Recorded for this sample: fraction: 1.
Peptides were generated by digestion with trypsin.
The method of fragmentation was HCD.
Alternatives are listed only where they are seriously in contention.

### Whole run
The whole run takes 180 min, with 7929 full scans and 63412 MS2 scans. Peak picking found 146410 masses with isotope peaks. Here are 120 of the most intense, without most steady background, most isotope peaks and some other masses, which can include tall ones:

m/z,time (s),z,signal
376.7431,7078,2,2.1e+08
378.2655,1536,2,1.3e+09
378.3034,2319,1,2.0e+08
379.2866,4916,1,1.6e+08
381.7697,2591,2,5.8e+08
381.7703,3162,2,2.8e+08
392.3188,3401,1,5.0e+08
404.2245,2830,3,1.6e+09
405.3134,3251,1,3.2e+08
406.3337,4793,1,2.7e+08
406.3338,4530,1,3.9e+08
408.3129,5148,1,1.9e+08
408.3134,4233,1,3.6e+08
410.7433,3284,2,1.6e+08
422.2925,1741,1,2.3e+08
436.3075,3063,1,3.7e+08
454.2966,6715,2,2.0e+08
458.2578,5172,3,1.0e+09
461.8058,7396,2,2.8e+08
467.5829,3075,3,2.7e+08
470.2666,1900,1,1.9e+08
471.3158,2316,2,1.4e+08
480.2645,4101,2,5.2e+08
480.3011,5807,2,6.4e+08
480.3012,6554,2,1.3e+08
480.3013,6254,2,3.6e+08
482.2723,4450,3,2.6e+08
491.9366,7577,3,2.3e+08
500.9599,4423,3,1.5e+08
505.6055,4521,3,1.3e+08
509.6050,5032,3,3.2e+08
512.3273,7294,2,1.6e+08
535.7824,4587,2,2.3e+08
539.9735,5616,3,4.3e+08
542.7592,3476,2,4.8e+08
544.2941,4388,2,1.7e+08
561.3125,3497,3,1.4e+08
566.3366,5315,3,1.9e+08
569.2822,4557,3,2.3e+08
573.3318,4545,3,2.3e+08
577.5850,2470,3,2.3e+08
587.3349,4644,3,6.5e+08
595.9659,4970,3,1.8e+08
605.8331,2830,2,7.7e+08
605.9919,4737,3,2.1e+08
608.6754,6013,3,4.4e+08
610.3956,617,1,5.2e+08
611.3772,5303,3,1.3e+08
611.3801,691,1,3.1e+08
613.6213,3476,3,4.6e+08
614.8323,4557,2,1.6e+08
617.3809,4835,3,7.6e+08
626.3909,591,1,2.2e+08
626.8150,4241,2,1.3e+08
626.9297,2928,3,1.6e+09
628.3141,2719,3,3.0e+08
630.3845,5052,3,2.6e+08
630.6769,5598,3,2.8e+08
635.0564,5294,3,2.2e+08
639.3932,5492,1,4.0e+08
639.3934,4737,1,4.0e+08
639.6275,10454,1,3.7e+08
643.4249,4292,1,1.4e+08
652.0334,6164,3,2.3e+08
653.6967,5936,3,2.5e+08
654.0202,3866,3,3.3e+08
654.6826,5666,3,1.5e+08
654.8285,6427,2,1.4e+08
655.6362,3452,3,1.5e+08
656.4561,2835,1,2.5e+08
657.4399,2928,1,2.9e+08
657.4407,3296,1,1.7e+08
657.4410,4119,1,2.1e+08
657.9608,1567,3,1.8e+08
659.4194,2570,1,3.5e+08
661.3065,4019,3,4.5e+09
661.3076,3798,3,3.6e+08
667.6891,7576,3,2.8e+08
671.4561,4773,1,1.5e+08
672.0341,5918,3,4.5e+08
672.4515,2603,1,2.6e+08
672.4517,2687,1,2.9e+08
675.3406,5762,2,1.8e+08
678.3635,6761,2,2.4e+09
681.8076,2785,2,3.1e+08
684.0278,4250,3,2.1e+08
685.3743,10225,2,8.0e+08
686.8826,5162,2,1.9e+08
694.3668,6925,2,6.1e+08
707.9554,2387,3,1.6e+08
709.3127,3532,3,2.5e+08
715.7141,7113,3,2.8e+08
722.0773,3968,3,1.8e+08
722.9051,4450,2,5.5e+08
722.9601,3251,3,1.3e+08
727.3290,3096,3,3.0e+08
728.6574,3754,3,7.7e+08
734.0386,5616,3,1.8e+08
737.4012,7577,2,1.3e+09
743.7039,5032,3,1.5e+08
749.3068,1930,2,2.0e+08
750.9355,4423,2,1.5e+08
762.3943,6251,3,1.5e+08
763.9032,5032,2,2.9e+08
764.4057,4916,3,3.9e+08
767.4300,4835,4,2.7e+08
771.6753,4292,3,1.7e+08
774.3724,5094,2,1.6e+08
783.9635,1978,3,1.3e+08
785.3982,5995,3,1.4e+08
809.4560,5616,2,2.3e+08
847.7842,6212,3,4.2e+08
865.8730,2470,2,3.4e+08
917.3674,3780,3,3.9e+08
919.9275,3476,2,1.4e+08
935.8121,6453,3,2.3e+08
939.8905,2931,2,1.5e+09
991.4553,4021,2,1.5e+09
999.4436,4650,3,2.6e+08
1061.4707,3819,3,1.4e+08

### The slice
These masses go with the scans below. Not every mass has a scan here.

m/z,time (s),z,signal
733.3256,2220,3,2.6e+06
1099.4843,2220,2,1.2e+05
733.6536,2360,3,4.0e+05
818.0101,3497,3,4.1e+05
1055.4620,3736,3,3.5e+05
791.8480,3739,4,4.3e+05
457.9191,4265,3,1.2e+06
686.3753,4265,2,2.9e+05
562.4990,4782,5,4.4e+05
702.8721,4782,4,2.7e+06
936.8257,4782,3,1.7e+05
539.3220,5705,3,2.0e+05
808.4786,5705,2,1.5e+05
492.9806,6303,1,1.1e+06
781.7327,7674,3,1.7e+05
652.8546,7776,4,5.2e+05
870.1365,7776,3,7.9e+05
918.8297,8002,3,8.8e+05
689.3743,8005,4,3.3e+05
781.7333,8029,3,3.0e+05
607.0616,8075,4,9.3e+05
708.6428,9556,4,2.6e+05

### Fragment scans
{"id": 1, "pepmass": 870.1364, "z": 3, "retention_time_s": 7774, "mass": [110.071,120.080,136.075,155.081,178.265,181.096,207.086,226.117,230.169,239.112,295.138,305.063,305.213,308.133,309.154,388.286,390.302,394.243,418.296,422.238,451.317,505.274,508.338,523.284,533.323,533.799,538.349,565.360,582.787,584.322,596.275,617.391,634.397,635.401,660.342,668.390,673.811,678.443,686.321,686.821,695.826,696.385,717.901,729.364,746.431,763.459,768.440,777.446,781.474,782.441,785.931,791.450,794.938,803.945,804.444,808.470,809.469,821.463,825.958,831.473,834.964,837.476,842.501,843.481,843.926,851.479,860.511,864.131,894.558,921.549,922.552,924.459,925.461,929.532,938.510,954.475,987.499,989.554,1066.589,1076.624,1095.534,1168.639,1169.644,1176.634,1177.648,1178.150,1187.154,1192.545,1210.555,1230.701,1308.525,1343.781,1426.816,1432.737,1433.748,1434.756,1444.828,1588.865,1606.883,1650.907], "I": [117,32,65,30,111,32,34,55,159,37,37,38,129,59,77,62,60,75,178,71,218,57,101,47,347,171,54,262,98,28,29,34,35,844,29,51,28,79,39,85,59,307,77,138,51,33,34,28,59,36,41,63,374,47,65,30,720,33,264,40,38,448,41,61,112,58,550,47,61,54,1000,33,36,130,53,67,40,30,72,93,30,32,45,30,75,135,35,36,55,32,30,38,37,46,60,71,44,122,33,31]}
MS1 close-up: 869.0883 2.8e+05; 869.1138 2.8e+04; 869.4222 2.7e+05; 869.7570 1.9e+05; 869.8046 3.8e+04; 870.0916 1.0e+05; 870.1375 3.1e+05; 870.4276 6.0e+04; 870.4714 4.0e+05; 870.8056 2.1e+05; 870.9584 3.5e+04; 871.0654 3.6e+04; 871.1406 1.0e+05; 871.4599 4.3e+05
Sequences that fit:
* (tmtpro)-IDYLLPGPGLTHS(ph)PQPSK(tmtpro) | 0.99
Fragment ions:
| m/z | ion |
|---|---|
| 110.071 | H immonium |
| 136.075 | Y immonium |
| 155.081 | internal PG |
| 226.117 | internal PQ |
| 239.112 | internal TH |
| 305.063 | internal HS(ph) |
| 305.213 | cleaved tag |
| 309.154 | internal PGPG |
| 390.302 | a1 |
| 418.296 | b1 |
| 422.238 | internal PGPGL |
| 451.317 | y1 |
| 523.284 | internal PGPGLT |
| 533.323 | b2 |
| 533.799 | y7-98(2+) |
| 538.349 | y2 |
| 582.787 | y7(2+) |
| 584.322 | y8-98(2+) |
| 617.391 | y3-18 |
| 635.401 | y3 |
| 668.390 | a3 |
| 696.385 | b3 |
| 717.901 | y11-98(2+) |
| 746.431 | y4-17 |
| 763.459 | y4 |
| 781.474 | a4 |
| 782.441 | b12-18(2+) |
| 791.450 | b12(2+) |
| 794.938 | y13-98(2+) |
| 809.469 | b4 |
| 825.958 | b13-98(2+) |
| 837.476 | precursor-98(3+) |
| 842.501 | y5-18 |
| 843.481 | y5-17 |
| 843.926 | y13(2+) |
| 851.479 | y14-98(2+) |
| 860.511 | y5 |
| 864.131 | precursor-18(3+) |
| 894.558 | a5 |
| 922.552 | b5 |
| 929.532 | y6-98 |
| 938.510 | b15-98(2+) |
| 987.499 | b15(2+) |
| 989.554 | y16-98(2+) |
| 1066.589 | y7-98 |
| 1076.624 | b7 |
| 1230.701 | b9 |
| 1343.781 | b10 |
| 1426.816 | b11-18 |
| 1444.828 | b11 |
| 1588.865 | y13-98 |
| 1650.907 | b13-98 |

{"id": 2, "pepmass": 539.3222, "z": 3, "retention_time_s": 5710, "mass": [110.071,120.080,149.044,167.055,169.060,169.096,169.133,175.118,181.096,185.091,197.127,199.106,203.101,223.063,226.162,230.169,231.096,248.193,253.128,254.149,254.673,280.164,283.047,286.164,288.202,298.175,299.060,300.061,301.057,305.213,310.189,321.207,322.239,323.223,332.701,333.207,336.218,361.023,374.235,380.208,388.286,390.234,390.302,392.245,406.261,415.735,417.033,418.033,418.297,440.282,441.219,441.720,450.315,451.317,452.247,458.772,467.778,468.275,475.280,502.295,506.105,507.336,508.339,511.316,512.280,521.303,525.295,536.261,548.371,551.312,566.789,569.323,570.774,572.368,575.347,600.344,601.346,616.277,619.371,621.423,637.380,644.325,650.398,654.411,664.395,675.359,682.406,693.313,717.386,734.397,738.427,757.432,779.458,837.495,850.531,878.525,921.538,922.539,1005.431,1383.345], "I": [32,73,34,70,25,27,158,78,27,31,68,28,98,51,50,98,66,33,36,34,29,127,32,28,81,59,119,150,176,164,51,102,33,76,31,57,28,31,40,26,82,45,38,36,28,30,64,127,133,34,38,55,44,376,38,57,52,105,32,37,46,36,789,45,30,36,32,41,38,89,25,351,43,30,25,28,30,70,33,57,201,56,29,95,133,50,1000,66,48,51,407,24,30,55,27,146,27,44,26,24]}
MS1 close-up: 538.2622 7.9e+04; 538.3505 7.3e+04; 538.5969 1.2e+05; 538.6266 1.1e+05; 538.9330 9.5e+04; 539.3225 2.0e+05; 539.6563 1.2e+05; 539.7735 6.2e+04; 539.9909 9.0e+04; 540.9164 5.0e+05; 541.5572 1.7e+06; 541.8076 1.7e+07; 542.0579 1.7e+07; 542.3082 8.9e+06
Sequences that fit:
* (tmtpro)-YTLPVTEGK(tmtpro) | 0.99
Fragment ions:
| m/z | ion |
|---|---|
| 169.133 | internal PV-28 |
| 197.127 | internal PV |
| 203.101 | internal TE-28 |
| 226.162 | y1(2+) |
| 231.096 | internal TE |
| 254.673 | y2(2+) |
| 280.164 | internal PVT-18 |
| 298.175 | internal PVT |
| 305.213 | cleaved tag |
| 310.189 | y3-18(2+) |
| 440.282 | a1 |
| 451.317 | y1 |
| 458.772 | y6-18(2+) |
| 467.778 | y6(2+) |
| 468.275 | b1 |
| 508.339 | y2 |
| 551.312 | b2-18 |
| 569.323 | b2 |
| 619.371 | y3-18 |
| 637.380 | y3 |
| 654.411 | a3 |
| 664.395 | b3-18 |
| 682.406 | b3 |
| 738.427 | y4 |
| 779.458 | b4 |
| 837.495 | y5 |
| 850.531 | a5 |
| 878.525 | b5 |

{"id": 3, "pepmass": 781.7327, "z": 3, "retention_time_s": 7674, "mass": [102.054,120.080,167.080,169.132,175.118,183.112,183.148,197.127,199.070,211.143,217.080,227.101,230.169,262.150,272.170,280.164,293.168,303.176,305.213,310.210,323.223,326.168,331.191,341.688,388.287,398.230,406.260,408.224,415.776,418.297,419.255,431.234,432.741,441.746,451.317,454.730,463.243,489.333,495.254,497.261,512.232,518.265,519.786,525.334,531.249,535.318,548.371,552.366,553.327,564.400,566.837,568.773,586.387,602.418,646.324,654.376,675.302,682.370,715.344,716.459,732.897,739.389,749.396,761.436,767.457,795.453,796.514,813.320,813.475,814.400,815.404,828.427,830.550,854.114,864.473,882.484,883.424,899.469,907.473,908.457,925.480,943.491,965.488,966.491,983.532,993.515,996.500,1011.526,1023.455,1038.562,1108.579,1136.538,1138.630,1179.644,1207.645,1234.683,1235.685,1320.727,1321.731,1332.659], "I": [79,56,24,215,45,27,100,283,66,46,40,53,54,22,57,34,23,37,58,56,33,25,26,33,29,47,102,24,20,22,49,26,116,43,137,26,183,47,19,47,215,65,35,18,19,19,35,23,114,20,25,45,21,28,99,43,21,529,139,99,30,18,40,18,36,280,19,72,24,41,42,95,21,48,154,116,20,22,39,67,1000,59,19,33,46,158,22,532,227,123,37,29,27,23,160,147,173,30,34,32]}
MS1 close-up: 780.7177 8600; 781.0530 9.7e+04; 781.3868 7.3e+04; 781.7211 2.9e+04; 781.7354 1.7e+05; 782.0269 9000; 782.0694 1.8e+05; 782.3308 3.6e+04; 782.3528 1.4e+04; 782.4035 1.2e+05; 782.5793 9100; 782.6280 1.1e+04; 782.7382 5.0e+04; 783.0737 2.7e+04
Sequences that fit:
* (tmtpro)-TFEISEPVIPLS(ph)QSQQR | 0.90
* (tmtpro)-TFEISEPVIPLSQS(ph)QQR | 0.05
Fragment ions (top candidate):
| m/z | ion |
|---|---|
| 102.054 | E immonium |
| 120.080 | F immonium |
| 169.132 | internal PV-28 |
| 175.118 | y1 |
| 183.148 | internal IP-28 |
| 197.127 | internal PV |
| 199.070 | internal SE-18 |
| 211.143 | internal IP |
| 217.080 | internal SE |
| 227.101 | internal EP |
| 303.176 | y2 |
| 305.213 | cleaved tag |
| 310.210 | internal PVI |
| 326.168 | internal EPV |
| 406.260 | b1 |
| 431.234 | y3 |
| 463.243 | y8-98(2+) |
| 512.232 | y8(2+) |
| 518.265 | y4 |
| 519.786 | y9-98(2+) |
| 525.334 | a2 |
| 535.318 | b2-18 |
| 553.327 | b2 |
| 568.773 | y9(2+) |
| 646.324 | y5 |
| 654.376 | a3 |
| 682.370 | b3 |
| 715.344 | y6-98 |
| 767.457 | a4 |
| 795.453 | b4 |
| 813.320 | y6 |
| 828.427 | y7-98 |
| 864.473 | b5-18 |
| 882.484 | b5 |
| 925.480 | y8-98 |
| 983.532 | a6 |
| 993.515 | b6-18 |
| 1011.526 | b6 |
| 1023.455 | y8 |
| 1038.562 | y9-98 |
| 1108.579 | b7 |
| 1136.538 | y9 |
| 1179.644 | a8 |
| 1207.645 | b8 |
| 1234.683 | y11-98 |
| 1235.685 | y11-98 isotope |
| 1320.727 | b9 |
| 1321.731 | b9 isotope |
| 1332.659 | y11 |

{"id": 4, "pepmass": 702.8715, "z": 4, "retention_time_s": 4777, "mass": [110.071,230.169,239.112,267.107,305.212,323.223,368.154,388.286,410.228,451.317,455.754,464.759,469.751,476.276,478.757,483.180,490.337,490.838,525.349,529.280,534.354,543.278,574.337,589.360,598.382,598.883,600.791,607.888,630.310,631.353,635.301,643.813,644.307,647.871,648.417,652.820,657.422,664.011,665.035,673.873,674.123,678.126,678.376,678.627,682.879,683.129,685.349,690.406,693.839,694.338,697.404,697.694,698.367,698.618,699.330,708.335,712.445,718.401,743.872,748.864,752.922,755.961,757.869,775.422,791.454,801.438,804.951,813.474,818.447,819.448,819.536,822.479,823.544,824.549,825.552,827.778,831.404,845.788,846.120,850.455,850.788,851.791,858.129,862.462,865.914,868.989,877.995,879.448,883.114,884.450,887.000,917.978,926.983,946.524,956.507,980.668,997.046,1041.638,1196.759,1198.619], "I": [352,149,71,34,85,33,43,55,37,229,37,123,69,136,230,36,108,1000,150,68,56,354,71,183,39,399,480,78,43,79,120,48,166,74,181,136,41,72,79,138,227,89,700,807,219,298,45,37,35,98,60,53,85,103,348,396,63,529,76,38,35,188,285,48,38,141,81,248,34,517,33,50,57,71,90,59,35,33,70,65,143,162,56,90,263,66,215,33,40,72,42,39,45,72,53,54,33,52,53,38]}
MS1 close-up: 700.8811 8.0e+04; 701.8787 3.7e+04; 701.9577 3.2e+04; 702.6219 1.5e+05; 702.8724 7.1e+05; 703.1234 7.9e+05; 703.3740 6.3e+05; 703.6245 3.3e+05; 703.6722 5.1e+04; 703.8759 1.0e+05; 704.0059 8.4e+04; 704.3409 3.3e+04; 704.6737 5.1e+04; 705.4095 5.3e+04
Sequences that fit:
* (tmtpro)-GNLETHEDSQVFS(ph)PK(tmtpro)K(tmtpro) | 0.99
Fragment ions:
| m/z | ion |
|---|---|
| 110.071 | H immonium |
| 239.112 | internal TH |
| 267.107 | internal HE |
| 305.212 | cleaved tag |
| 368.154 | internal ETH |
| 451.317 | y1 |
| 469.751 | b6-18(2+) |
| 476.276 | b2 |
| 478.757 | b6(2+) |
| 483.180 | internal THED |
| 490.838 | y3(2+) |
| 525.349 | y4-98(2+) |
| 543.278 | b7(2+) |
| 574.337 | y4(2+) |
| 589.360 | b3 |
| 598.883 | y5-98(2+) |
| 600.791 | b8(2+) |
| 635.301 | b9-18(2+) |
| 644.307 | b9(2+) |
| 647.871 | y5(2+) |
| 648.417 | y6-98(2+) |
| 664.011 | y11(3+) |
| 678.376 | precursor-98(4+) |
| 678.627 | precursor-98(4+) isotope |
| 690.406 | a4 |
| 697.404 | y6(2+) |
| 697.694 | y12(3+) |
| 698.367 | precursor-18(4+) |
| 698.618 | precursor-17(4+) |
| 699.330 | b10-18(2+) |
| 708.335 | b10(2+) |
| 712.445 | y7-98(2+) |
| 718.401 | b4 |
| 748.864 | b11-18(2+) |
| 752.922 | y7-17(2+) |
| 755.961 | y8-98(2+) |
| 757.869 | b11(2+) |
| 791.454 | a5 |
| 801.438 | b5-18 |
| 804.951 | y8(2+) |
| 813.474 | y9-98(2+) |
| 819.448 | b5 |
| 831.404 | b12(2+) |
| 862.462 | y9(2+) |
| 865.914 | b13-98(2+) |
| 877.995 | y10-98(2+) |
| 917.978 | y10-18(2+) |
| 926.983 | y10(2+) |
| 946.524 | y11-98(2+) |
| 956.507 | b6 |
| 980.668 | y3 |
| 997.046 | y12-98(2+) |
| 1196.759 | y5-98 |

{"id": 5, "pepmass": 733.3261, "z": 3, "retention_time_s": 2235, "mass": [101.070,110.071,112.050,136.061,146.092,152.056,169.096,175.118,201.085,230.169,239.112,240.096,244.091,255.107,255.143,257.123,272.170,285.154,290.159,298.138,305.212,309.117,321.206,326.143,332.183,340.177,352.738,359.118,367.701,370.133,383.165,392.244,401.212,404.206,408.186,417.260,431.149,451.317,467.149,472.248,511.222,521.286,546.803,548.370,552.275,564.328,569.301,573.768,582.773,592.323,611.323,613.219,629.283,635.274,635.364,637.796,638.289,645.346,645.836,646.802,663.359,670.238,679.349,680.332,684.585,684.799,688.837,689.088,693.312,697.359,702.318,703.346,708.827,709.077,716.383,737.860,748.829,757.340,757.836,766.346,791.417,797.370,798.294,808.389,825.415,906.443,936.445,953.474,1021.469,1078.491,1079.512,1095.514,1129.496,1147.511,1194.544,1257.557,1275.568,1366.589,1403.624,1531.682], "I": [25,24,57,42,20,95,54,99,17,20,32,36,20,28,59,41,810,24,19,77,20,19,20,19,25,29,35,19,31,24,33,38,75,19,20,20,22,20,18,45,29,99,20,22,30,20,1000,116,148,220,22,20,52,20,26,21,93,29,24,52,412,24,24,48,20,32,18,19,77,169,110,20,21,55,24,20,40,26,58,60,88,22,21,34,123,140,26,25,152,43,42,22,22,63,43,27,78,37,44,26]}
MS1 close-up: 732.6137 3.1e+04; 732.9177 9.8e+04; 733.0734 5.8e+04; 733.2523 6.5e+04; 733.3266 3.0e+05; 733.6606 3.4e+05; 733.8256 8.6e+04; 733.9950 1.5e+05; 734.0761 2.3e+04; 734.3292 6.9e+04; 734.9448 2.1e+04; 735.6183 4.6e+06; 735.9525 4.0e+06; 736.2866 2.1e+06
Sequences that fit:
* (tmtpro)-SEAAAGDDGS(ph)QQQPAEPR | 0.99
Fragment ions:
| m/z | ion |
|---|---|
| 101.070 | Q immonium |
| 169.096 | internal PA |
| 175.118 | y1 |
| 201.085 | internal EA |
| 244.091 | internal AGD |
| 255.143 | y2-17 |
| 257.123 | internal QQ |
| 272.170 | y2 |
| 285.154 | y5(2+) |
| 298.138 | internal PAE |
| 305.212 | cleaved tag |
| 340.177 | y6-18(2+) |
| 359.118 | internal AGDD |
| 392.244 | b1 |
| 401.212 | y3 |
| 404.206 | y7-18(2+) |
| 472.248 | y4 |
| 521.286 | b2 |
| 552.275 | y5-17 |
| 564.328 | a3 |
| 569.301 | y5 |
| 592.323 | b3 |
| 635.364 | a4 |
| 645.346 | b4-18 |
| 663.359 | b4 |
| 679.349 | y6-18 |
| 680.332 | y6-17 |
| 697.359 | y6 |
| 716.383 | b5-18 |
| 791.417 | b6 |
| 808.389 | y7-17 |
| 825.415 | y7 |
| 906.443 | b7 |
| 936.445 | y8-17 |
| 953.474 | y8 |
| 1021.469 | b8 |
| 1078.491 | b9 |
| 1079.512 | y10-98 |
| 1147.511 | b10-98 |
| 1194.544 | y11-98 |
| 1275.568 | b11-98 |
| 1366.589 | y13-98 |
| 1403.624 | b12-98 |
| 1531.682 | b13-98 |

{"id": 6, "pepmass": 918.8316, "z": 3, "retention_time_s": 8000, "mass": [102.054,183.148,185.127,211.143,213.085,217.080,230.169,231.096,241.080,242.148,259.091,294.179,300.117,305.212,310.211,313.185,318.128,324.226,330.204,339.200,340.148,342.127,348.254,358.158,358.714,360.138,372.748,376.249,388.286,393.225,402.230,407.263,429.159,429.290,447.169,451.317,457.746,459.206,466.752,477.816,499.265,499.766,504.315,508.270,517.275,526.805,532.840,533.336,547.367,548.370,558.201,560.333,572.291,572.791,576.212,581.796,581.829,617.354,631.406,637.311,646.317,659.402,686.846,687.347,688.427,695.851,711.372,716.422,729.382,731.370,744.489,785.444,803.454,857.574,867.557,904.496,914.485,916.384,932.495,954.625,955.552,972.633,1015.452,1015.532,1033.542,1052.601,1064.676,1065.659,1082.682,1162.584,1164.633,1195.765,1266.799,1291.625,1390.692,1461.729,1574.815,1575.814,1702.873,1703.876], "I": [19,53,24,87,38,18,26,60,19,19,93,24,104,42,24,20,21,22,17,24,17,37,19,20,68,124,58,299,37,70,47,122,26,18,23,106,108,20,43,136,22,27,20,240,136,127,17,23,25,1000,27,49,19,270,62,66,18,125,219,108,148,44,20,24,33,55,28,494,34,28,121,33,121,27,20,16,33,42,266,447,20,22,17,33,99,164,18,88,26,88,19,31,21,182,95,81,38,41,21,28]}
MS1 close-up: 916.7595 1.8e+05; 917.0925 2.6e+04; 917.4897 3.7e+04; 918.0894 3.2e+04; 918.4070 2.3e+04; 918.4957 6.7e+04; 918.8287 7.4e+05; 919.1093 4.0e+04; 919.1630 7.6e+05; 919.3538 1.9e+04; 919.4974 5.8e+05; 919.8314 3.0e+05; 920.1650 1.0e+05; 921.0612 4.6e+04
Sequences that fit:
* (tmtpro)-APSGVSETEEVALQPLLT(ph)PK(tmtpro) | 0.99
Fragment ions:
| m/z | ion |
|---|---|
| 102.054 | E immonium |
| 183.148 | internal PL-28 |
| 185.127 | internal AL |
| 211.143 | internal PL |
| 213.085 | internal ET-18 |
| 217.080 | internal SE |
| 231.096 | internal ET |
| 241.080 | internal EE-18 |
| 242.148 | internal LQ |
| 259.091 | internal EE |
| 300.117 | internal SET-18 |
| 305.212 | cleaved tag |
| 313.185 | internal ALQ |
| 318.128 | internal SET |
| 324.226 | internal PLL |
| 339.200 | internal LQP |
| 340.148 | internal EEV-18 |
| 342.127 | internal ETE-18 |
| 348.254 | a1 |
| 358.158 | internal EEV |
| 360.138 | internal ETE |
| 372.748 | y4-98(2+) |
| 376.249 | b1 |
| 429.290 | y5-98(2+) |
| 447.169 | internal SETE |
| 451.317 | y1 |
| 459.206 | internal TEEV |
| 477.816 | y6-98(2+) |
| 526.805 | y6(2+) |
| 548.370 | y2 |
| 560.333 | b3 |
| 581.829 | y7-18(2+) |
| 617.354 | b4 |
| 631.406 | y3-98 |
| 688.427 | a5 |
| 711.372 | y3-18 |
| 716.422 | b5 |
| 729.382 | y3 |
| 744.489 | y4-98 |
| 785.444 | b6-18 |
| 803.454 | b6 |
| 857.574 | y5-98 |
| 904.496 | a7 |
| 914.485 | b7-18 |
| 932.495 | b7 |
| 954.625 | y6-98 |
| 955.552 | y5 |
| 1015.532 | b8-18 |
| 1033.542 | b8 |
| 1052.601 | y6 |
| 1082.682 | y7-98 |
| 1162.584 | b9 |
| 1195.765 | y8-98 |
| 1266.799 | y9-98 |
| 1291.625 | b10 |
| 1390.692 | b11 |
| 1461.729 | b12 |
| 1574.815 | b13 |
| 1575.814 | b13 isotope |
| 1702.873 | b14 |
| 1703.876 | b14 isotope |

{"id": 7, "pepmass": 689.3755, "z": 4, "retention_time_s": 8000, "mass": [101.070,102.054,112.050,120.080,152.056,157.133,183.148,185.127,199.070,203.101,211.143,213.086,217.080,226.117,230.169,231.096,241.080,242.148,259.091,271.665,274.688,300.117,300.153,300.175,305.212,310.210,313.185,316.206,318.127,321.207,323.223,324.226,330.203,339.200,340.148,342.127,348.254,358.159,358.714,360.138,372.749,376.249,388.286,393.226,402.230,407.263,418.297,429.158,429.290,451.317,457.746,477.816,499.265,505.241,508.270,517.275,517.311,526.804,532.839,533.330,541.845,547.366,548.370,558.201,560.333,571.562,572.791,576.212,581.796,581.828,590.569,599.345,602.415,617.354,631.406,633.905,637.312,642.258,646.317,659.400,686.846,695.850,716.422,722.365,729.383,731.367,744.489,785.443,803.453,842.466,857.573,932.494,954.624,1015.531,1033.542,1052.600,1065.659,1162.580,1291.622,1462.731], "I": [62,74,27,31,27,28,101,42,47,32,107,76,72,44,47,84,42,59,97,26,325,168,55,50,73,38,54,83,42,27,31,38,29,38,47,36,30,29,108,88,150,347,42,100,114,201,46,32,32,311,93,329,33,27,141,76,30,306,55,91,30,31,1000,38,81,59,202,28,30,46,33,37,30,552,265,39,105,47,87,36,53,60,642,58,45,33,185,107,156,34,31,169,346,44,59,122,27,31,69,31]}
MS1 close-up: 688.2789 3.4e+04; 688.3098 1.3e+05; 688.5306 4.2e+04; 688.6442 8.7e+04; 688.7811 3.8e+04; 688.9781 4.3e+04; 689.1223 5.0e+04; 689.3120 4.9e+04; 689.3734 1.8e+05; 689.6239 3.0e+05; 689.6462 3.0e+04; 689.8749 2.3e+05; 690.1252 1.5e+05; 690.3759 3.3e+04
Same neutral mass as scan 6, in a different charge state and at about the same time. The peaks in common include scan 6's b8, b9, b10, y1, y2, y3, y6 and y6(2+).
Sequences that fit:
* (tmtpro)-APSGVSETEEVALQPLLT(ph)PK(tmtpro) | 0.99
Fragment ions:
| m/z | ion |
|---|---|
| 101.070 | Q immonium |
| 102.054 | E immonium |
| 157.133 | internal AL-28 |
| 183.148 | internal PL-28 |
| 185.127 | internal AL |
| 199.070 | internal SE-18 |
| 203.101 | internal ET-28 |
| 211.143 | internal PL |
| 213.086 | internal ET-18 |
| 217.080 | internal SE |
| 226.117 | internal QP |
| 231.096 | internal ET |
| 241.080 | internal EE-18 |
| 242.148 | internal LQ |
| 259.091 | internal EE |
| 274.688 | y2(2+) |
| 300.117 | internal SET-18 |
| 300.153 | internal EVA |
| 305.212 | cleaved tag |
| 313.185 | internal ALQ |
| 316.206 | y3-98(2+) |
| 318.127 | internal SET |
| 324.226 | internal PLL |
| 339.200 | internal LQP |
| 340.148 | internal EEV-18 |
| 342.127 | internal ETE-18 |
| 348.254 | a1 |
| 358.159 | internal EEV |
| 360.138 | internal ETE |
| 372.749 | y4-98(2+) |
| 376.249 | b1 |
| 429.290 | y5-98(2+) |
| 451.317 | y1 |
| 477.816 | y6-98(2+) |
| 505.241 | internal PLLT(ph) |
| 526.804 | y6(2+) |
| 541.845 | y7-98(2+) |
| 548.370 | y2 |
| 560.333 | b3 |
| 581.828 | y7-18(2+) |
| 599.345 | b4-18 |
| 617.354 | b4 |
| 631.406 | y3-98 |
| 633.905 | y9-98(2+) |
| 716.422 | b5 |
| 729.383 | y3 |
| 744.489 | y4-98 |
| 785.443 | b6-18 |
| 803.453 | b6 |
| 842.466 | y4 |
| 857.573 | y5-98 |
| 932.494 | b7 |
| 954.624 | y6-98 |
| 1015.531 | b8-18 |
| 1033.542 | b8 |
| 1052.600 | y6 |
| 1162.580 | b9 |
| 1291.622 | b10 |

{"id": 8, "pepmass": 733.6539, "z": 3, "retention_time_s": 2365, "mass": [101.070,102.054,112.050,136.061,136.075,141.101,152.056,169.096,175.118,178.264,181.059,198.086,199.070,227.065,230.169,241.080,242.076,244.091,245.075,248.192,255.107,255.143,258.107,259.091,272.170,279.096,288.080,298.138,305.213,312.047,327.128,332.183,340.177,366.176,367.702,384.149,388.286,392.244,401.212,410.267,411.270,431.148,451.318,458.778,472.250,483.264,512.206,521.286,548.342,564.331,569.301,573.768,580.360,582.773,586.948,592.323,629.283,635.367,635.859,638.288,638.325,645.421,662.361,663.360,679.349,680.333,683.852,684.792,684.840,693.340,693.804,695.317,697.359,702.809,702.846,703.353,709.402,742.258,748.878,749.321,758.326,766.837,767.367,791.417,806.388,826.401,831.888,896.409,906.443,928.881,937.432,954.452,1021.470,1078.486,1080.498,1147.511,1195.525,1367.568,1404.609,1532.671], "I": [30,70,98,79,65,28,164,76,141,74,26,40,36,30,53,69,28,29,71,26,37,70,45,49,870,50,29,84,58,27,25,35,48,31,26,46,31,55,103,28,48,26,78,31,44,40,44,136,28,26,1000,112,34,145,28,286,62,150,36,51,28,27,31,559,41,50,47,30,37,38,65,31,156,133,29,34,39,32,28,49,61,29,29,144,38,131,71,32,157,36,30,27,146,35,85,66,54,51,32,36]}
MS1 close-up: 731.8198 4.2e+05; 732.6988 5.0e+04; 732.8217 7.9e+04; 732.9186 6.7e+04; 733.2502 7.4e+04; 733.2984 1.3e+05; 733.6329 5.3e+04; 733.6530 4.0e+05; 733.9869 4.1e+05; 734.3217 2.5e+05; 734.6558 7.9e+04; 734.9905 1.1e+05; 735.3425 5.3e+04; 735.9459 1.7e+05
Against scan 5, this peptide measures about 0.98 Da heavier. Recurring here: that scan's b8, b9, y1, y2, y3, y4, y5 and y6. Moved by the same mass: scan 5's y7 to 826.401, y8 to 954.452.
Sequences that fit:
* (tmtpro)-SEAAAGDDGS(ph)QQ(deam)QPAEPR | 0.90
Fragment ions:
| m/z | ion |
|---|---|
| 101.070 | Q immonium |
| 102.054 | E immonium |
| 141.101 | internal PA-28 |
| 169.096 | internal PA |
| 175.118 | y1 |
| 244.091 | internal AGD |
| 255.143 | y2-17 |
| 258.107 | internal QQ(deam) |
| 272.170 | y2 |
| 288.080 | internal GDD |
| 298.138 | internal PAE |
| 305.213 | cleaved tag |
| 340.177 | y6-18(2+) |
| 392.244 | b1 |
| 401.212 | y3 |
| 472.250 | y4 |
| 521.286 | b2 |
| 564.331 | a3 |
| 569.301 | y5 |
| 592.323 | b3 |
| 635.367 | a4 |
| 663.360 | b4 |
| 679.349 | y6-18 |
| 680.333 | y6-17 |
| 697.359 | y6 |
| 791.417 | b6 |
| 826.401 | y7 |
| 906.443 | b7 |
| 937.432 | y8-17 |
| 954.452 | y8 |
| 1021.470 | b8 |
| 1078.486 | b9 |
| 1080.498 | y10-98 |
| 1147.511 | b10-98 |
| 1195.525 | y11-98 |
| 1367.568 | y13-98 |
| 1404.609 | b12-98 |
| 1532.671 | b13-98 |

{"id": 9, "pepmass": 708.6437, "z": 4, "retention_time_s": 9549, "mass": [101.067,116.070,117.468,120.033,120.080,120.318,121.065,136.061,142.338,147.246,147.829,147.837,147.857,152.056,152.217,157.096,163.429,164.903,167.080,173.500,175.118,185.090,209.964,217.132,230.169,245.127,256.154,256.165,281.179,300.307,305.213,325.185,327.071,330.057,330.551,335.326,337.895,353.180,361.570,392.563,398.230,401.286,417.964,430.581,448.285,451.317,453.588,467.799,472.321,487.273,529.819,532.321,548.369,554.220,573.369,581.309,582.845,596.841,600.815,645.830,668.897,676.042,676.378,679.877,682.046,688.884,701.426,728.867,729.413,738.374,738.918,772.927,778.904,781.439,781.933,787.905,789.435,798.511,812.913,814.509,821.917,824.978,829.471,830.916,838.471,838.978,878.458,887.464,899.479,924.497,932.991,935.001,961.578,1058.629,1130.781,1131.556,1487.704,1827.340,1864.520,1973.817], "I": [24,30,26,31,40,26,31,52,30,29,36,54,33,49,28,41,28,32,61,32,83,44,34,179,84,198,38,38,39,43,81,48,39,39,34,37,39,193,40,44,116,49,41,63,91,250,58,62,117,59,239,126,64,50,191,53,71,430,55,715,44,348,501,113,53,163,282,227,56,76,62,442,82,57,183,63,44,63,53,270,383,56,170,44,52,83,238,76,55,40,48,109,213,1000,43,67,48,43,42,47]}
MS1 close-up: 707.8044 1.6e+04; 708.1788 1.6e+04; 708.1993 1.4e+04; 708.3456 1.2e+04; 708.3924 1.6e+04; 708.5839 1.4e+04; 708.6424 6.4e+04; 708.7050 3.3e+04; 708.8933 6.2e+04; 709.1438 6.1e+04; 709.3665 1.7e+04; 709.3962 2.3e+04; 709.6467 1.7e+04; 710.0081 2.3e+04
Sequences that fit:
* (tmtpro)-QK(tmtpro)S(ph)EEPSVSLPFLQTALLR | 0.70
* (tmtpro)-QK(tmtpro)S(ph)EEPSVSIPFLQTALLR | 0.20
Fragment ions (top candidate):
| m/z | ion |
|---|---|
| 120.080 | F immonium |
| 157.096 | internal PS-28 |
| 167.080 | internal PS-18 |
| 175.118 | y1 |
| 185.090 | internal PS |
| 217.132 | internal PF-28 |
| 245.127 | internal PF |
| 305.213 | cleaved tag |
| 401.286 | y3 |
| 467.799 | b3-98(2+) |
| 472.321 | y4 |
| 529.819 | y9(2+) |
| 532.321 | b4-98(2+) |
| 573.369 | y5 |
| 581.309 | b4(2+) |
| 596.841 | b5-98(2+) |
| 645.830 | b5(2+) |
| 688.884 | b7-98(2+) |
| 701.426 | y6 |
| 728.867 | b7-18(2+) |
| 781.933 | b9-98(2+) |
| 814.509 | y7 |
| 821.917 | b9-18(2+) |
| 830.916 | b9(2+) |
| 838.471 | b10-98(2+) |
| 838.978 | b10-98(2+) isotope |
| 878.458 | b10-18(2+) |
| 887.464 | b10(2+) |
| 935.001 | y17-98(2+) |
| 961.578 | y8 |
| 1058.629 | y9 |

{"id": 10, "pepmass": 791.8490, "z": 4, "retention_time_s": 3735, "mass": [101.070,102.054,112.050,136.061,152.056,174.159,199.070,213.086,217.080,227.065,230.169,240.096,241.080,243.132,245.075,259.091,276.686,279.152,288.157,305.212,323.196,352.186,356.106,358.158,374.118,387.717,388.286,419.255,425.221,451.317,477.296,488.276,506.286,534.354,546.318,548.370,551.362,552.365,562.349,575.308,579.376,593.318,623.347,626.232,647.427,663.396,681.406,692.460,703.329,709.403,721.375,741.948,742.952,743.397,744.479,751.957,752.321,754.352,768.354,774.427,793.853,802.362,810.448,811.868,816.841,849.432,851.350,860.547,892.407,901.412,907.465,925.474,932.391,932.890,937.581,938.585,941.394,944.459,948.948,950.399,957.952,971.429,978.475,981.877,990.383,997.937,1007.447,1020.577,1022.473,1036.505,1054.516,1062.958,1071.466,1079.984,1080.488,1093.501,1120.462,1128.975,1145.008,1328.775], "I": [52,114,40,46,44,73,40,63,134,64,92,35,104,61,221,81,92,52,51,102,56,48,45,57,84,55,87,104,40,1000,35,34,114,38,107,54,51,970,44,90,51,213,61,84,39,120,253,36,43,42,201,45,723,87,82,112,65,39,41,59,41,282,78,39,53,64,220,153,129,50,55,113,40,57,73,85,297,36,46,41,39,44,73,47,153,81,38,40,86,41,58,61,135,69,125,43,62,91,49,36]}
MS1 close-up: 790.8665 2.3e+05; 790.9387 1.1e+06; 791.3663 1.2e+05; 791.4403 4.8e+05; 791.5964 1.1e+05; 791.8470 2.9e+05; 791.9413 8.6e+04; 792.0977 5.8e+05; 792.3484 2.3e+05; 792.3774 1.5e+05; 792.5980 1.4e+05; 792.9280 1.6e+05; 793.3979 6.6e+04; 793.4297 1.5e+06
Sequences that fit:
* (tmtpro)-NSSQQEDSS(ph)RES(ph)PTLEDEETK(tmtpro) | 0.55
* (tmtpro)-NSSQQEDS(ph)SRES(ph)PTLEDEETK(tmtpro) | 0.45
Fragment ions (top candidate):
| m/z | ion |
|---|---|
| 101.070 | Q immonium |
| 102.054 | E immonium |
| 217.080 | internal ED-28 |
| 227.065 | internal ED-18 |
| 241.080 | internal EE-18 |
| 243.132 | internal LE |
| 245.075 | internal ED |
| 259.091 | internal EE |
| 276.686 | y2(2+) |
| 305.212 | cleaved tag |
| 356.106 | internal EDE-18 |
| 358.158 | internal LED |
| 374.118 | internal EDE |
| 419.255 | b1 |
| 451.317 | y1 |
| 488.276 | b2-18 |
| 506.286 | b2 |
| 534.354 | y2-18 |
| 552.365 | y2 |
| 575.308 | b3-18 |
| 593.318 | b3 |
| 663.396 | y3-18 |
| 681.406 | y3 |
| 703.329 | b10-98(2+) |
| 721.375 | b4 |
| 752.321 | b10(2+) |
| 810.448 | y4 |
| 816.841 | b11(2+) |
| 849.432 | b5 |
| 851.350 | b12-98(2+) |
| 907.465 | y5-18 |
| 925.474 | y5 |
| 950.399 | b14-98(2+) |
| 978.475 | b6 |
| 990.383 | b14-18(2+) |
| 1036.505 | y6-18 |
| 1054.516 | y6 |
| 1071.466 | b16-98(2+) |
| 1093.501 | b7 |
| 1128.975 | b17-98(2+) |

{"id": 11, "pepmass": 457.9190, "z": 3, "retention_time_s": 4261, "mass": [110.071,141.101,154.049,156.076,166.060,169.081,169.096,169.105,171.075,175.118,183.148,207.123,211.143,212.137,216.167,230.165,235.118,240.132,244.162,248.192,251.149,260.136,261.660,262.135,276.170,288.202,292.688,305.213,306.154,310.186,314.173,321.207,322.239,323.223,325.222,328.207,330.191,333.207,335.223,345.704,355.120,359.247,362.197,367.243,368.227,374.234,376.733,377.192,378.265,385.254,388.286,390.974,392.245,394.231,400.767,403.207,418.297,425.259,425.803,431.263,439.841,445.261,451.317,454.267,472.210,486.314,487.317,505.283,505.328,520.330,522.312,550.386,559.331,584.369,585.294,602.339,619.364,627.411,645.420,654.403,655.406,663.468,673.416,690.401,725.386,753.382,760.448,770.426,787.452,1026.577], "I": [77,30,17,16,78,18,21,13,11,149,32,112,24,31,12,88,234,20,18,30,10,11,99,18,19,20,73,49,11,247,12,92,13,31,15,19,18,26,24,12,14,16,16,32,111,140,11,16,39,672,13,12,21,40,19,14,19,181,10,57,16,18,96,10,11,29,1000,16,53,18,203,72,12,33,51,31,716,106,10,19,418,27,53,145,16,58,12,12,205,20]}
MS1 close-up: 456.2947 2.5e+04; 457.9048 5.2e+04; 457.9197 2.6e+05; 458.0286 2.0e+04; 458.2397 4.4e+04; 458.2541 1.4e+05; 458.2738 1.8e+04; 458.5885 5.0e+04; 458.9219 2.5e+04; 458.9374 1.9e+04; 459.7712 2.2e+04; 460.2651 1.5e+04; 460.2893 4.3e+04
Sequences that fit:
* (tmtpro)-S(ph)LPAPHPIR | 0.99
Fragment ions:
| m/z | ion |
|---|---|
| 110.071 | H immonium |
| 141.101 | internal PA-28 |
| 169.096 | internal PA |
| 175.118 | y1 |
| 183.148 | internal LP-28 |
| 207.123 | internal PH-28 |
| 211.143 | internal LP |
| 235.118 | internal PH |
| 261.660 | y4(2+) |
| 288.202 | y2 |
| 305.213 | cleaved tag |
| 306.154 | internal APH |
| 310.186 | y5(2+) |
| 345.704 | y6(2+) |
| 367.243 | y3-18 |
| 368.227 | y3-17 |
| 385.254 | y3 |
| 394.231 | y7(2+) |
| 403.207 | internal PAPH |
| 425.259 | precursor-98(3+) |
| 445.261 | b6-98(2+) |
| 472.210 | b1 |
| 487.317 | b2-98 |
| 505.283 | y4-17 |
| 522.312 | y4 |
| 584.369 | b3-98 |
| 585.294 | b2 |
| 602.339 | y5-17 |
| 619.364 | y5 |
| 655.406 | b4-98 |
| 690.401 | y6 |
| 725.386 | a4 |
| 753.382 | b4 |
| 770.426 | y7-17 |
| 787.452 | y7 |

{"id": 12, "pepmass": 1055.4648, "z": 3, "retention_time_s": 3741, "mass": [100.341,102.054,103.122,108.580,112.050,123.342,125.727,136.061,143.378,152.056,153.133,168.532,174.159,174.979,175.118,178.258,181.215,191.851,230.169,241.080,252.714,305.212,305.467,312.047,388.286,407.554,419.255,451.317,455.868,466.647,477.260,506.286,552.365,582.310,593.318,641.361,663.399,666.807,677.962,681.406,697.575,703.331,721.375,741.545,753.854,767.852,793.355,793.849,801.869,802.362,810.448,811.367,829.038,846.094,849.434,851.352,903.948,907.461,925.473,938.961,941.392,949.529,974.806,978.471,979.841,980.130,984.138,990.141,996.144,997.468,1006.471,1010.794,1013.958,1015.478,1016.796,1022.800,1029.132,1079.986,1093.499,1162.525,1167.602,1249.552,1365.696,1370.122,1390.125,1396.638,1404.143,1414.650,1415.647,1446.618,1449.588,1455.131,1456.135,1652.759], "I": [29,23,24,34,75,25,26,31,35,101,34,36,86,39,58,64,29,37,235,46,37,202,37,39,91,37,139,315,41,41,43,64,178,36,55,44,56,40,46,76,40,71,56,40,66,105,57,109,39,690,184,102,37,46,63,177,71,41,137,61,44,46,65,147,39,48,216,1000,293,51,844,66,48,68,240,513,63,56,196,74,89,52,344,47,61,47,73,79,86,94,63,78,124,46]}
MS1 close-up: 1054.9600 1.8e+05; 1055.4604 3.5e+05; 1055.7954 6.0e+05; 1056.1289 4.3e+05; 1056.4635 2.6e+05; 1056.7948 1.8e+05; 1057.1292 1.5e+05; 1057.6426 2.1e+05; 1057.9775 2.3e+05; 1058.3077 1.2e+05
Sequences that fit:
* (tmtpro)-NSSQQEDS(ph)SRES(ph)PTLEDEETK(tmtpro) | 0.80
* (tmtpro)-NSSQQEDSS(ph)RES(ph)PTLEDEETK(tmtpro) | 0.15
Fragment ions (top candidate):
| m/z | ion |
|---|---|
| 102.054 | E immonium |
| 305.212 | cleaved tag |
| 419.255 | b1 |
| 451.317 | y1 |
| 506.286 | b2 |
| 552.365 | y2 |
| 593.318 | b3 |
| 663.399 | y3-18 |
| 681.406 | y3 |
| 703.331 | b10-98(2+) |
| 721.375 | b4 |
| 767.852 | b11-98(2+) |
| 810.448 | y4 |
| 849.434 | b5 |
| 851.352 | b12-98(2+) |
| 903.948 | y13-98(2+) |
| 907.461 | y5-18 |
| 925.473 | y5 |
| 978.471 | b6 |
| 1022.800 | precursor-98(3+) |
| 1093.499 | b7 |
| 1162.525 | b8-98 |
| 1167.602 | y7 |
| 1249.552 | b9-98 |
| 1365.696 | y9 |

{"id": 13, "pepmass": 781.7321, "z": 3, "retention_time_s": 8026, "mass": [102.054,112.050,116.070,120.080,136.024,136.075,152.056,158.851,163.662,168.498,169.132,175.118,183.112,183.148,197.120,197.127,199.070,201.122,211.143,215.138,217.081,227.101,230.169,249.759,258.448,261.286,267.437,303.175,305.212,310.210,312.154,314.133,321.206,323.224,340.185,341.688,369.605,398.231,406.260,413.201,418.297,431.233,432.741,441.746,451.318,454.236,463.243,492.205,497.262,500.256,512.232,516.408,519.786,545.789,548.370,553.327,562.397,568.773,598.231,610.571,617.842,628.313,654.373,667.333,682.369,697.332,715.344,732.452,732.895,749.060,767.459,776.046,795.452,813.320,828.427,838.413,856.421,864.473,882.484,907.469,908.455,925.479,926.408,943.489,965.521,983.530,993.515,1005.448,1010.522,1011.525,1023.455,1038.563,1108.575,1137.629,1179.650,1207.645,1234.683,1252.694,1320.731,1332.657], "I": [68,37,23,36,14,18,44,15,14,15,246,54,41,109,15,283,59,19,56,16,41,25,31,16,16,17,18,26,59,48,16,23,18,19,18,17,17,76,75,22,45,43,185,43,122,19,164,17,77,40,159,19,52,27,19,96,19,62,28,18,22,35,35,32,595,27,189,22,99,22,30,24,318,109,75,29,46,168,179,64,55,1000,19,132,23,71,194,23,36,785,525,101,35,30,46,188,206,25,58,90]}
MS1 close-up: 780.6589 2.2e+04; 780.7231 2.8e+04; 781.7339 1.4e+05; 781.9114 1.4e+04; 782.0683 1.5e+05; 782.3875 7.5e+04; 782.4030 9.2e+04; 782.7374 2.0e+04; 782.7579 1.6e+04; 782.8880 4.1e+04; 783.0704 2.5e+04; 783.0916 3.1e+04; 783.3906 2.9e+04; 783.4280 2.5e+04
Same precursor as scan 3, but 6 min later. A modification may sit on another residue here, which would move the fragments between the two sites. Recurring here: scan 3's y1, y2, y3, y6, y8, y8(2+), y9(2+) and y11.
Sequences that fit:
* (tmtpro)-TFEISEPVIPLSQS(ph)QQR | 0.99
Fragment ions:
| m/z | ion |
|---|---|
| 102.054 | E immonium |
| 120.080 | F immonium |
| 169.132 | internal PV-28 |
| 175.118 | y1 |
| 183.112 | internal IS-18 |
| 183.148 | internal IP-28 |
| 197.127 | internal PV |
| 199.070 | internal SE-18 |
| 201.122 | internal IS |
| 211.143 | internal IP |
| 217.081 | internal SE |
| 227.101 | internal EP |
| 303.175 | y2 |
| 305.212 | cleaved tag |
| 310.210 | internal PVI |
| 314.133 | internal SEP |
| 406.260 | b1 |
| 413.201 | internal SEPV |
| 431.233 | y3 |
| 463.243 | y8-98(2+) |
| 500.256 | y4-98 |
| 512.232 | y8(2+) |
| 519.786 | y9-98(2+) |
| 553.327 | b2 |
| 568.773 | y9(2+) |
| 598.231 | y4 |
| 617.842 | y11-98(2+) |
| 628.313 | y5-98 |
| 654.373 | a3 |
| 682.369 | b3 |
| 715.344 | y6-98 |
| 767.459 | a4 |
| 795.452 | b4 |
| 813.320 | y6 |
| 828.427 | y7-98 |
| 864.473 | b5-18 |
| 882.484 | b5 |
| 925.479 | y8-98 |
| 926.408 | y7 |
| 983.530 | a6 |
| 993.515 | b6-18 |
| 1005.448 | y8-18 |
| 1011.525 | b6 |
| 1023.455 | y8 |
| 1038.563 | y9-98 |
| 1108.575 | b7 |
| 1137.629 | y10-98 |
| 1179.650 | a8 |
| 1207.645 | b8 |
| 1234.683 | y11-98 |
| 1320.731 | b9 |
| 1332.657 | y11 |

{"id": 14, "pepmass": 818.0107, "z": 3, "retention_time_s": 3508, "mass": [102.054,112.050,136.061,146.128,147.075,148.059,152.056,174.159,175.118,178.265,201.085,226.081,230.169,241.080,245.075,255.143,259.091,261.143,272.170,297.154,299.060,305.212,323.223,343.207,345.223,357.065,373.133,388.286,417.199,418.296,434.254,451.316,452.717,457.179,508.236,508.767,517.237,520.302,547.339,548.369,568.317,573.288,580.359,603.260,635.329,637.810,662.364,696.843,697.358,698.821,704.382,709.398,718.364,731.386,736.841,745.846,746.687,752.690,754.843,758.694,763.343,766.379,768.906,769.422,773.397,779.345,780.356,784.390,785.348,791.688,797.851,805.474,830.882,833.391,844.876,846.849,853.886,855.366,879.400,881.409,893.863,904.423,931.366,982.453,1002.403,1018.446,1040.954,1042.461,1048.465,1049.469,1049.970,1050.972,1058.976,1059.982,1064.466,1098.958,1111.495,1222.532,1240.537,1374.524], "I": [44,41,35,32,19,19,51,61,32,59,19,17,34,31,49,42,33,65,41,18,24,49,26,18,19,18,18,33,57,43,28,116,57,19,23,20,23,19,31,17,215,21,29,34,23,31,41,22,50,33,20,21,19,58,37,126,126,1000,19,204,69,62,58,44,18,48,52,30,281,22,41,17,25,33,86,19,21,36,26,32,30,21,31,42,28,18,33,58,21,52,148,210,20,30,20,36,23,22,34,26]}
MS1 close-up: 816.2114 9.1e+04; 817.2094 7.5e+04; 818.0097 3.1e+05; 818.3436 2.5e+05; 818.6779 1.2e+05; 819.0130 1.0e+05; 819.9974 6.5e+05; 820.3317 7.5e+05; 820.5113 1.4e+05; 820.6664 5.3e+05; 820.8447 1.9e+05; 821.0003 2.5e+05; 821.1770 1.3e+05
Sequences that fit:
* (tmtpro)-LEDS(ph)EREETDS(ph)EPQAPR | 0.95
Fragment ions:
| m/z | ion |
|---|---|
| 102.054 | E immonium |
| 175.118 | y1 |
| 255.143 | y2-17 |
| 272.170 | y2 |
| 297.154 | internal PQA |
| 305.212 | cleaved tag |
| 343.207 | y3 |
| 418.296 | b1 |
| 508.767 | b6-98(2+) |
| 547.339 | b2 |
| 568.317 | y5 |
| 573.288 | b7-98(2+) |
| 637.810 | b8-98(2+) |
| 662.364 | b3 |
| 697.358 | y6 |
| 698.821 | y12-98(2+) |
| 731.386 | b4-98 |
| 745.846 | b10-98(2+) |
| 763.343 | y13-98(2+) |
| 766.379 | y7-98 |
| 785.348 | precursor-98(3+) |
| 846.849 | y14-98(2+) |
| 881.409 | y8-98 |
| 893.863 | b12-98(2+) |
| 982.453 | y9-98 |
| 1111.495 | y10-98 |
| 1240.537 | y11-98 |

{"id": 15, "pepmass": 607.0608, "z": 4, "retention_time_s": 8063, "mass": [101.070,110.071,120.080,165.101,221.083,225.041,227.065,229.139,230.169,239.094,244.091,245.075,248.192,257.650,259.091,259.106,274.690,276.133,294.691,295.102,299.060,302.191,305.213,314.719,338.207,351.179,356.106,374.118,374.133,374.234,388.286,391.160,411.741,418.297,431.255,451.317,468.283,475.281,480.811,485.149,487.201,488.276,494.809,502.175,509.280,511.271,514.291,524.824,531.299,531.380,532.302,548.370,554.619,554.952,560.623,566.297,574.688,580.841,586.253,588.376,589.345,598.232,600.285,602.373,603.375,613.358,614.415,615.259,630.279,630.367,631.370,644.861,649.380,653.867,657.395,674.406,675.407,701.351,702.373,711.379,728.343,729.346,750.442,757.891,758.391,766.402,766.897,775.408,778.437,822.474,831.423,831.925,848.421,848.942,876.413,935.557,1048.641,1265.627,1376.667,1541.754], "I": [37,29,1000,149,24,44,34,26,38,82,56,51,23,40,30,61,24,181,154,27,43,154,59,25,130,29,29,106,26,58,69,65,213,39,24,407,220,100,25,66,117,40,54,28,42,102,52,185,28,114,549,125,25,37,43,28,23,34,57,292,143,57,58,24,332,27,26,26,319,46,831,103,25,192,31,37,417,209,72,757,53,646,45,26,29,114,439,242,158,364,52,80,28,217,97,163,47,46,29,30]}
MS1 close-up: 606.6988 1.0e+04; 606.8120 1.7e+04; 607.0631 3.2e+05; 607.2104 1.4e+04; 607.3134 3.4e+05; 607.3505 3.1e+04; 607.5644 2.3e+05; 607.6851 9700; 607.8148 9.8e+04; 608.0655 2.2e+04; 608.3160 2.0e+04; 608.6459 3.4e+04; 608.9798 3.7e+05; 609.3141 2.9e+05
Sequences that fit:
* (tmtpro)-S(ph)TGVFQDEELLFSHK(tmtpro) | 0.55
* (tmtpro)-ST(ph)GVFQDEELLFSHK(tmtpro) | 0.40
Fragment ions (top candidate):
| m/z | ion |
|---|---|
| 101.070 | Q immonium |
| 110.071 | H immonium |
| 120.080 | F immonium |
| 227.065 | internal DE-18 |
| 244.091 | internal QD |
| 245.075 | internal DE |
| 259.091 | internal EE |
| 276.133 | internal FQ |
| 294.691 | y2(2+) |
| 305.213 | cleaved tag |
| 338.207 | y3(2+) |
| 356.106 | internal DEE-18 |
| 374.118 | internal DEE |
| 391.160 | internal FQD |
| 411.741 | y4(2+) |
| 451.317 | y1 |
| 468.283 | y5(2+) |
| 475.281 | b2-98 |
| 487.201 | internal DEEL |
| 502.175 | internal QDEE |
| 524.824 | y6(2+) |
| 532.302 | b3-98 |
| 566.297 | y11(3+) |
| 588.376 | y2 |
| 589.345 | y7(2+) |
| 630.279 | b3 |
| 631.370 | b4-98 |
| 644.861 | y8-18(2+) |
| 653.867 | y8(2+) |
| 657.395 | y3-18 |
| 675.407 | y3 |
| 701.351 | a4 |
| 702.373 | y9-18(2+) |
| 711.379 | y9(2+) |
| 729.346 | b4 |
| 766.402 | y10-18(2+) |
| 766.897 | y10-17(2+) |
| 775.408 | y10(2+) |
| 778.437 | b5-98 |
| 822.474 | y4 |
| 848.421 | a5 |
| 848.942 | y11(2+) |
| 876.413 | b5 |
| 935.557 | y5 |
| 1048.641 | y6 |

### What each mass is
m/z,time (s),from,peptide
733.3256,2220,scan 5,(tmtpro)-SEAAAGDDGS(ph)QQQPAEPR
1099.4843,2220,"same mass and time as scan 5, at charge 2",(tmtpro)-SEAAAGDDGS(ph)QQQPAEPR
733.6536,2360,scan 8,(tmtpro)-SEAAAGDDGS(ph)QQ(deam)QPAEPR
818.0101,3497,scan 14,(tmtpro)-LEDS(ph)EREETDS(ph)EPQAPR
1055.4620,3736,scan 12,(tmtpro)-NSSQQEDS(ph)SRES(ph)PTLEDEETK(tmtpro) (site uncertain)
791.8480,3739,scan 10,(tmtpro)-NSSQQEDSS(ph)RES(ph)PTLEDEETK(tmtpro) (site uncertain)
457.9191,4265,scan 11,(tmtpro)-S(ph)LPAPHPIR
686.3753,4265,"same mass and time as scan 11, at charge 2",(tmtpro)-S(ph)LPAPHPIR
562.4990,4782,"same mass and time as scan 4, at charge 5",(tmtpro)-GNLETHEDSQVFS(ph)PK(tmtpro)K(tmtpro)
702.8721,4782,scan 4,(tmtpro)-GNLETHEDSQVFS(ph)PK(tmtpro)K(tmtpro)
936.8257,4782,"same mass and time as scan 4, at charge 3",(tmtpro)-GNLETHEDSQVFS(ph)PK(tmtpro)K(tmtpro)
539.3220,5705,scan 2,(tmtpro)-YTLPVTEGK(tmtpro)
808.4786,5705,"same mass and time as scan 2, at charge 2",(tmtpro)-YTLPVTEGK(tmtpro)
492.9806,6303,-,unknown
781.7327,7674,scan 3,(tmtpro)-TFEISEPVIPLS(ph)QSQQR (site uncertain)
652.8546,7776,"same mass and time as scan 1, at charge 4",(tmtpro)-IDYLLPGPGLTHS(ph)PQPSK(tmtpro)
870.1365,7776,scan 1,(tmtpro)-IDYLLPGPGLTHS(ph)PQPSK(tmtpro)
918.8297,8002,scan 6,(tmtpro)-APSGVSETEEVALQPLLT(ph)PK(tmtpro)
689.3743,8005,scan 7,(tmtpro)-APSGVSETEEVALQPLLT(ph)PK(tmtpro)
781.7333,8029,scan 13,(tmtpro)-TFEISEPVIPLSQS(ph)QQR
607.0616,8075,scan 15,(tmtpro)-S(ph)TGVFQDEELLFSHK(tmtpro) (site uncertain)
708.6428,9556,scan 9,(tmtpro)-QK(tmtpro)S(ph)EEPSVSLPFLQTALLR (I or L uncertain)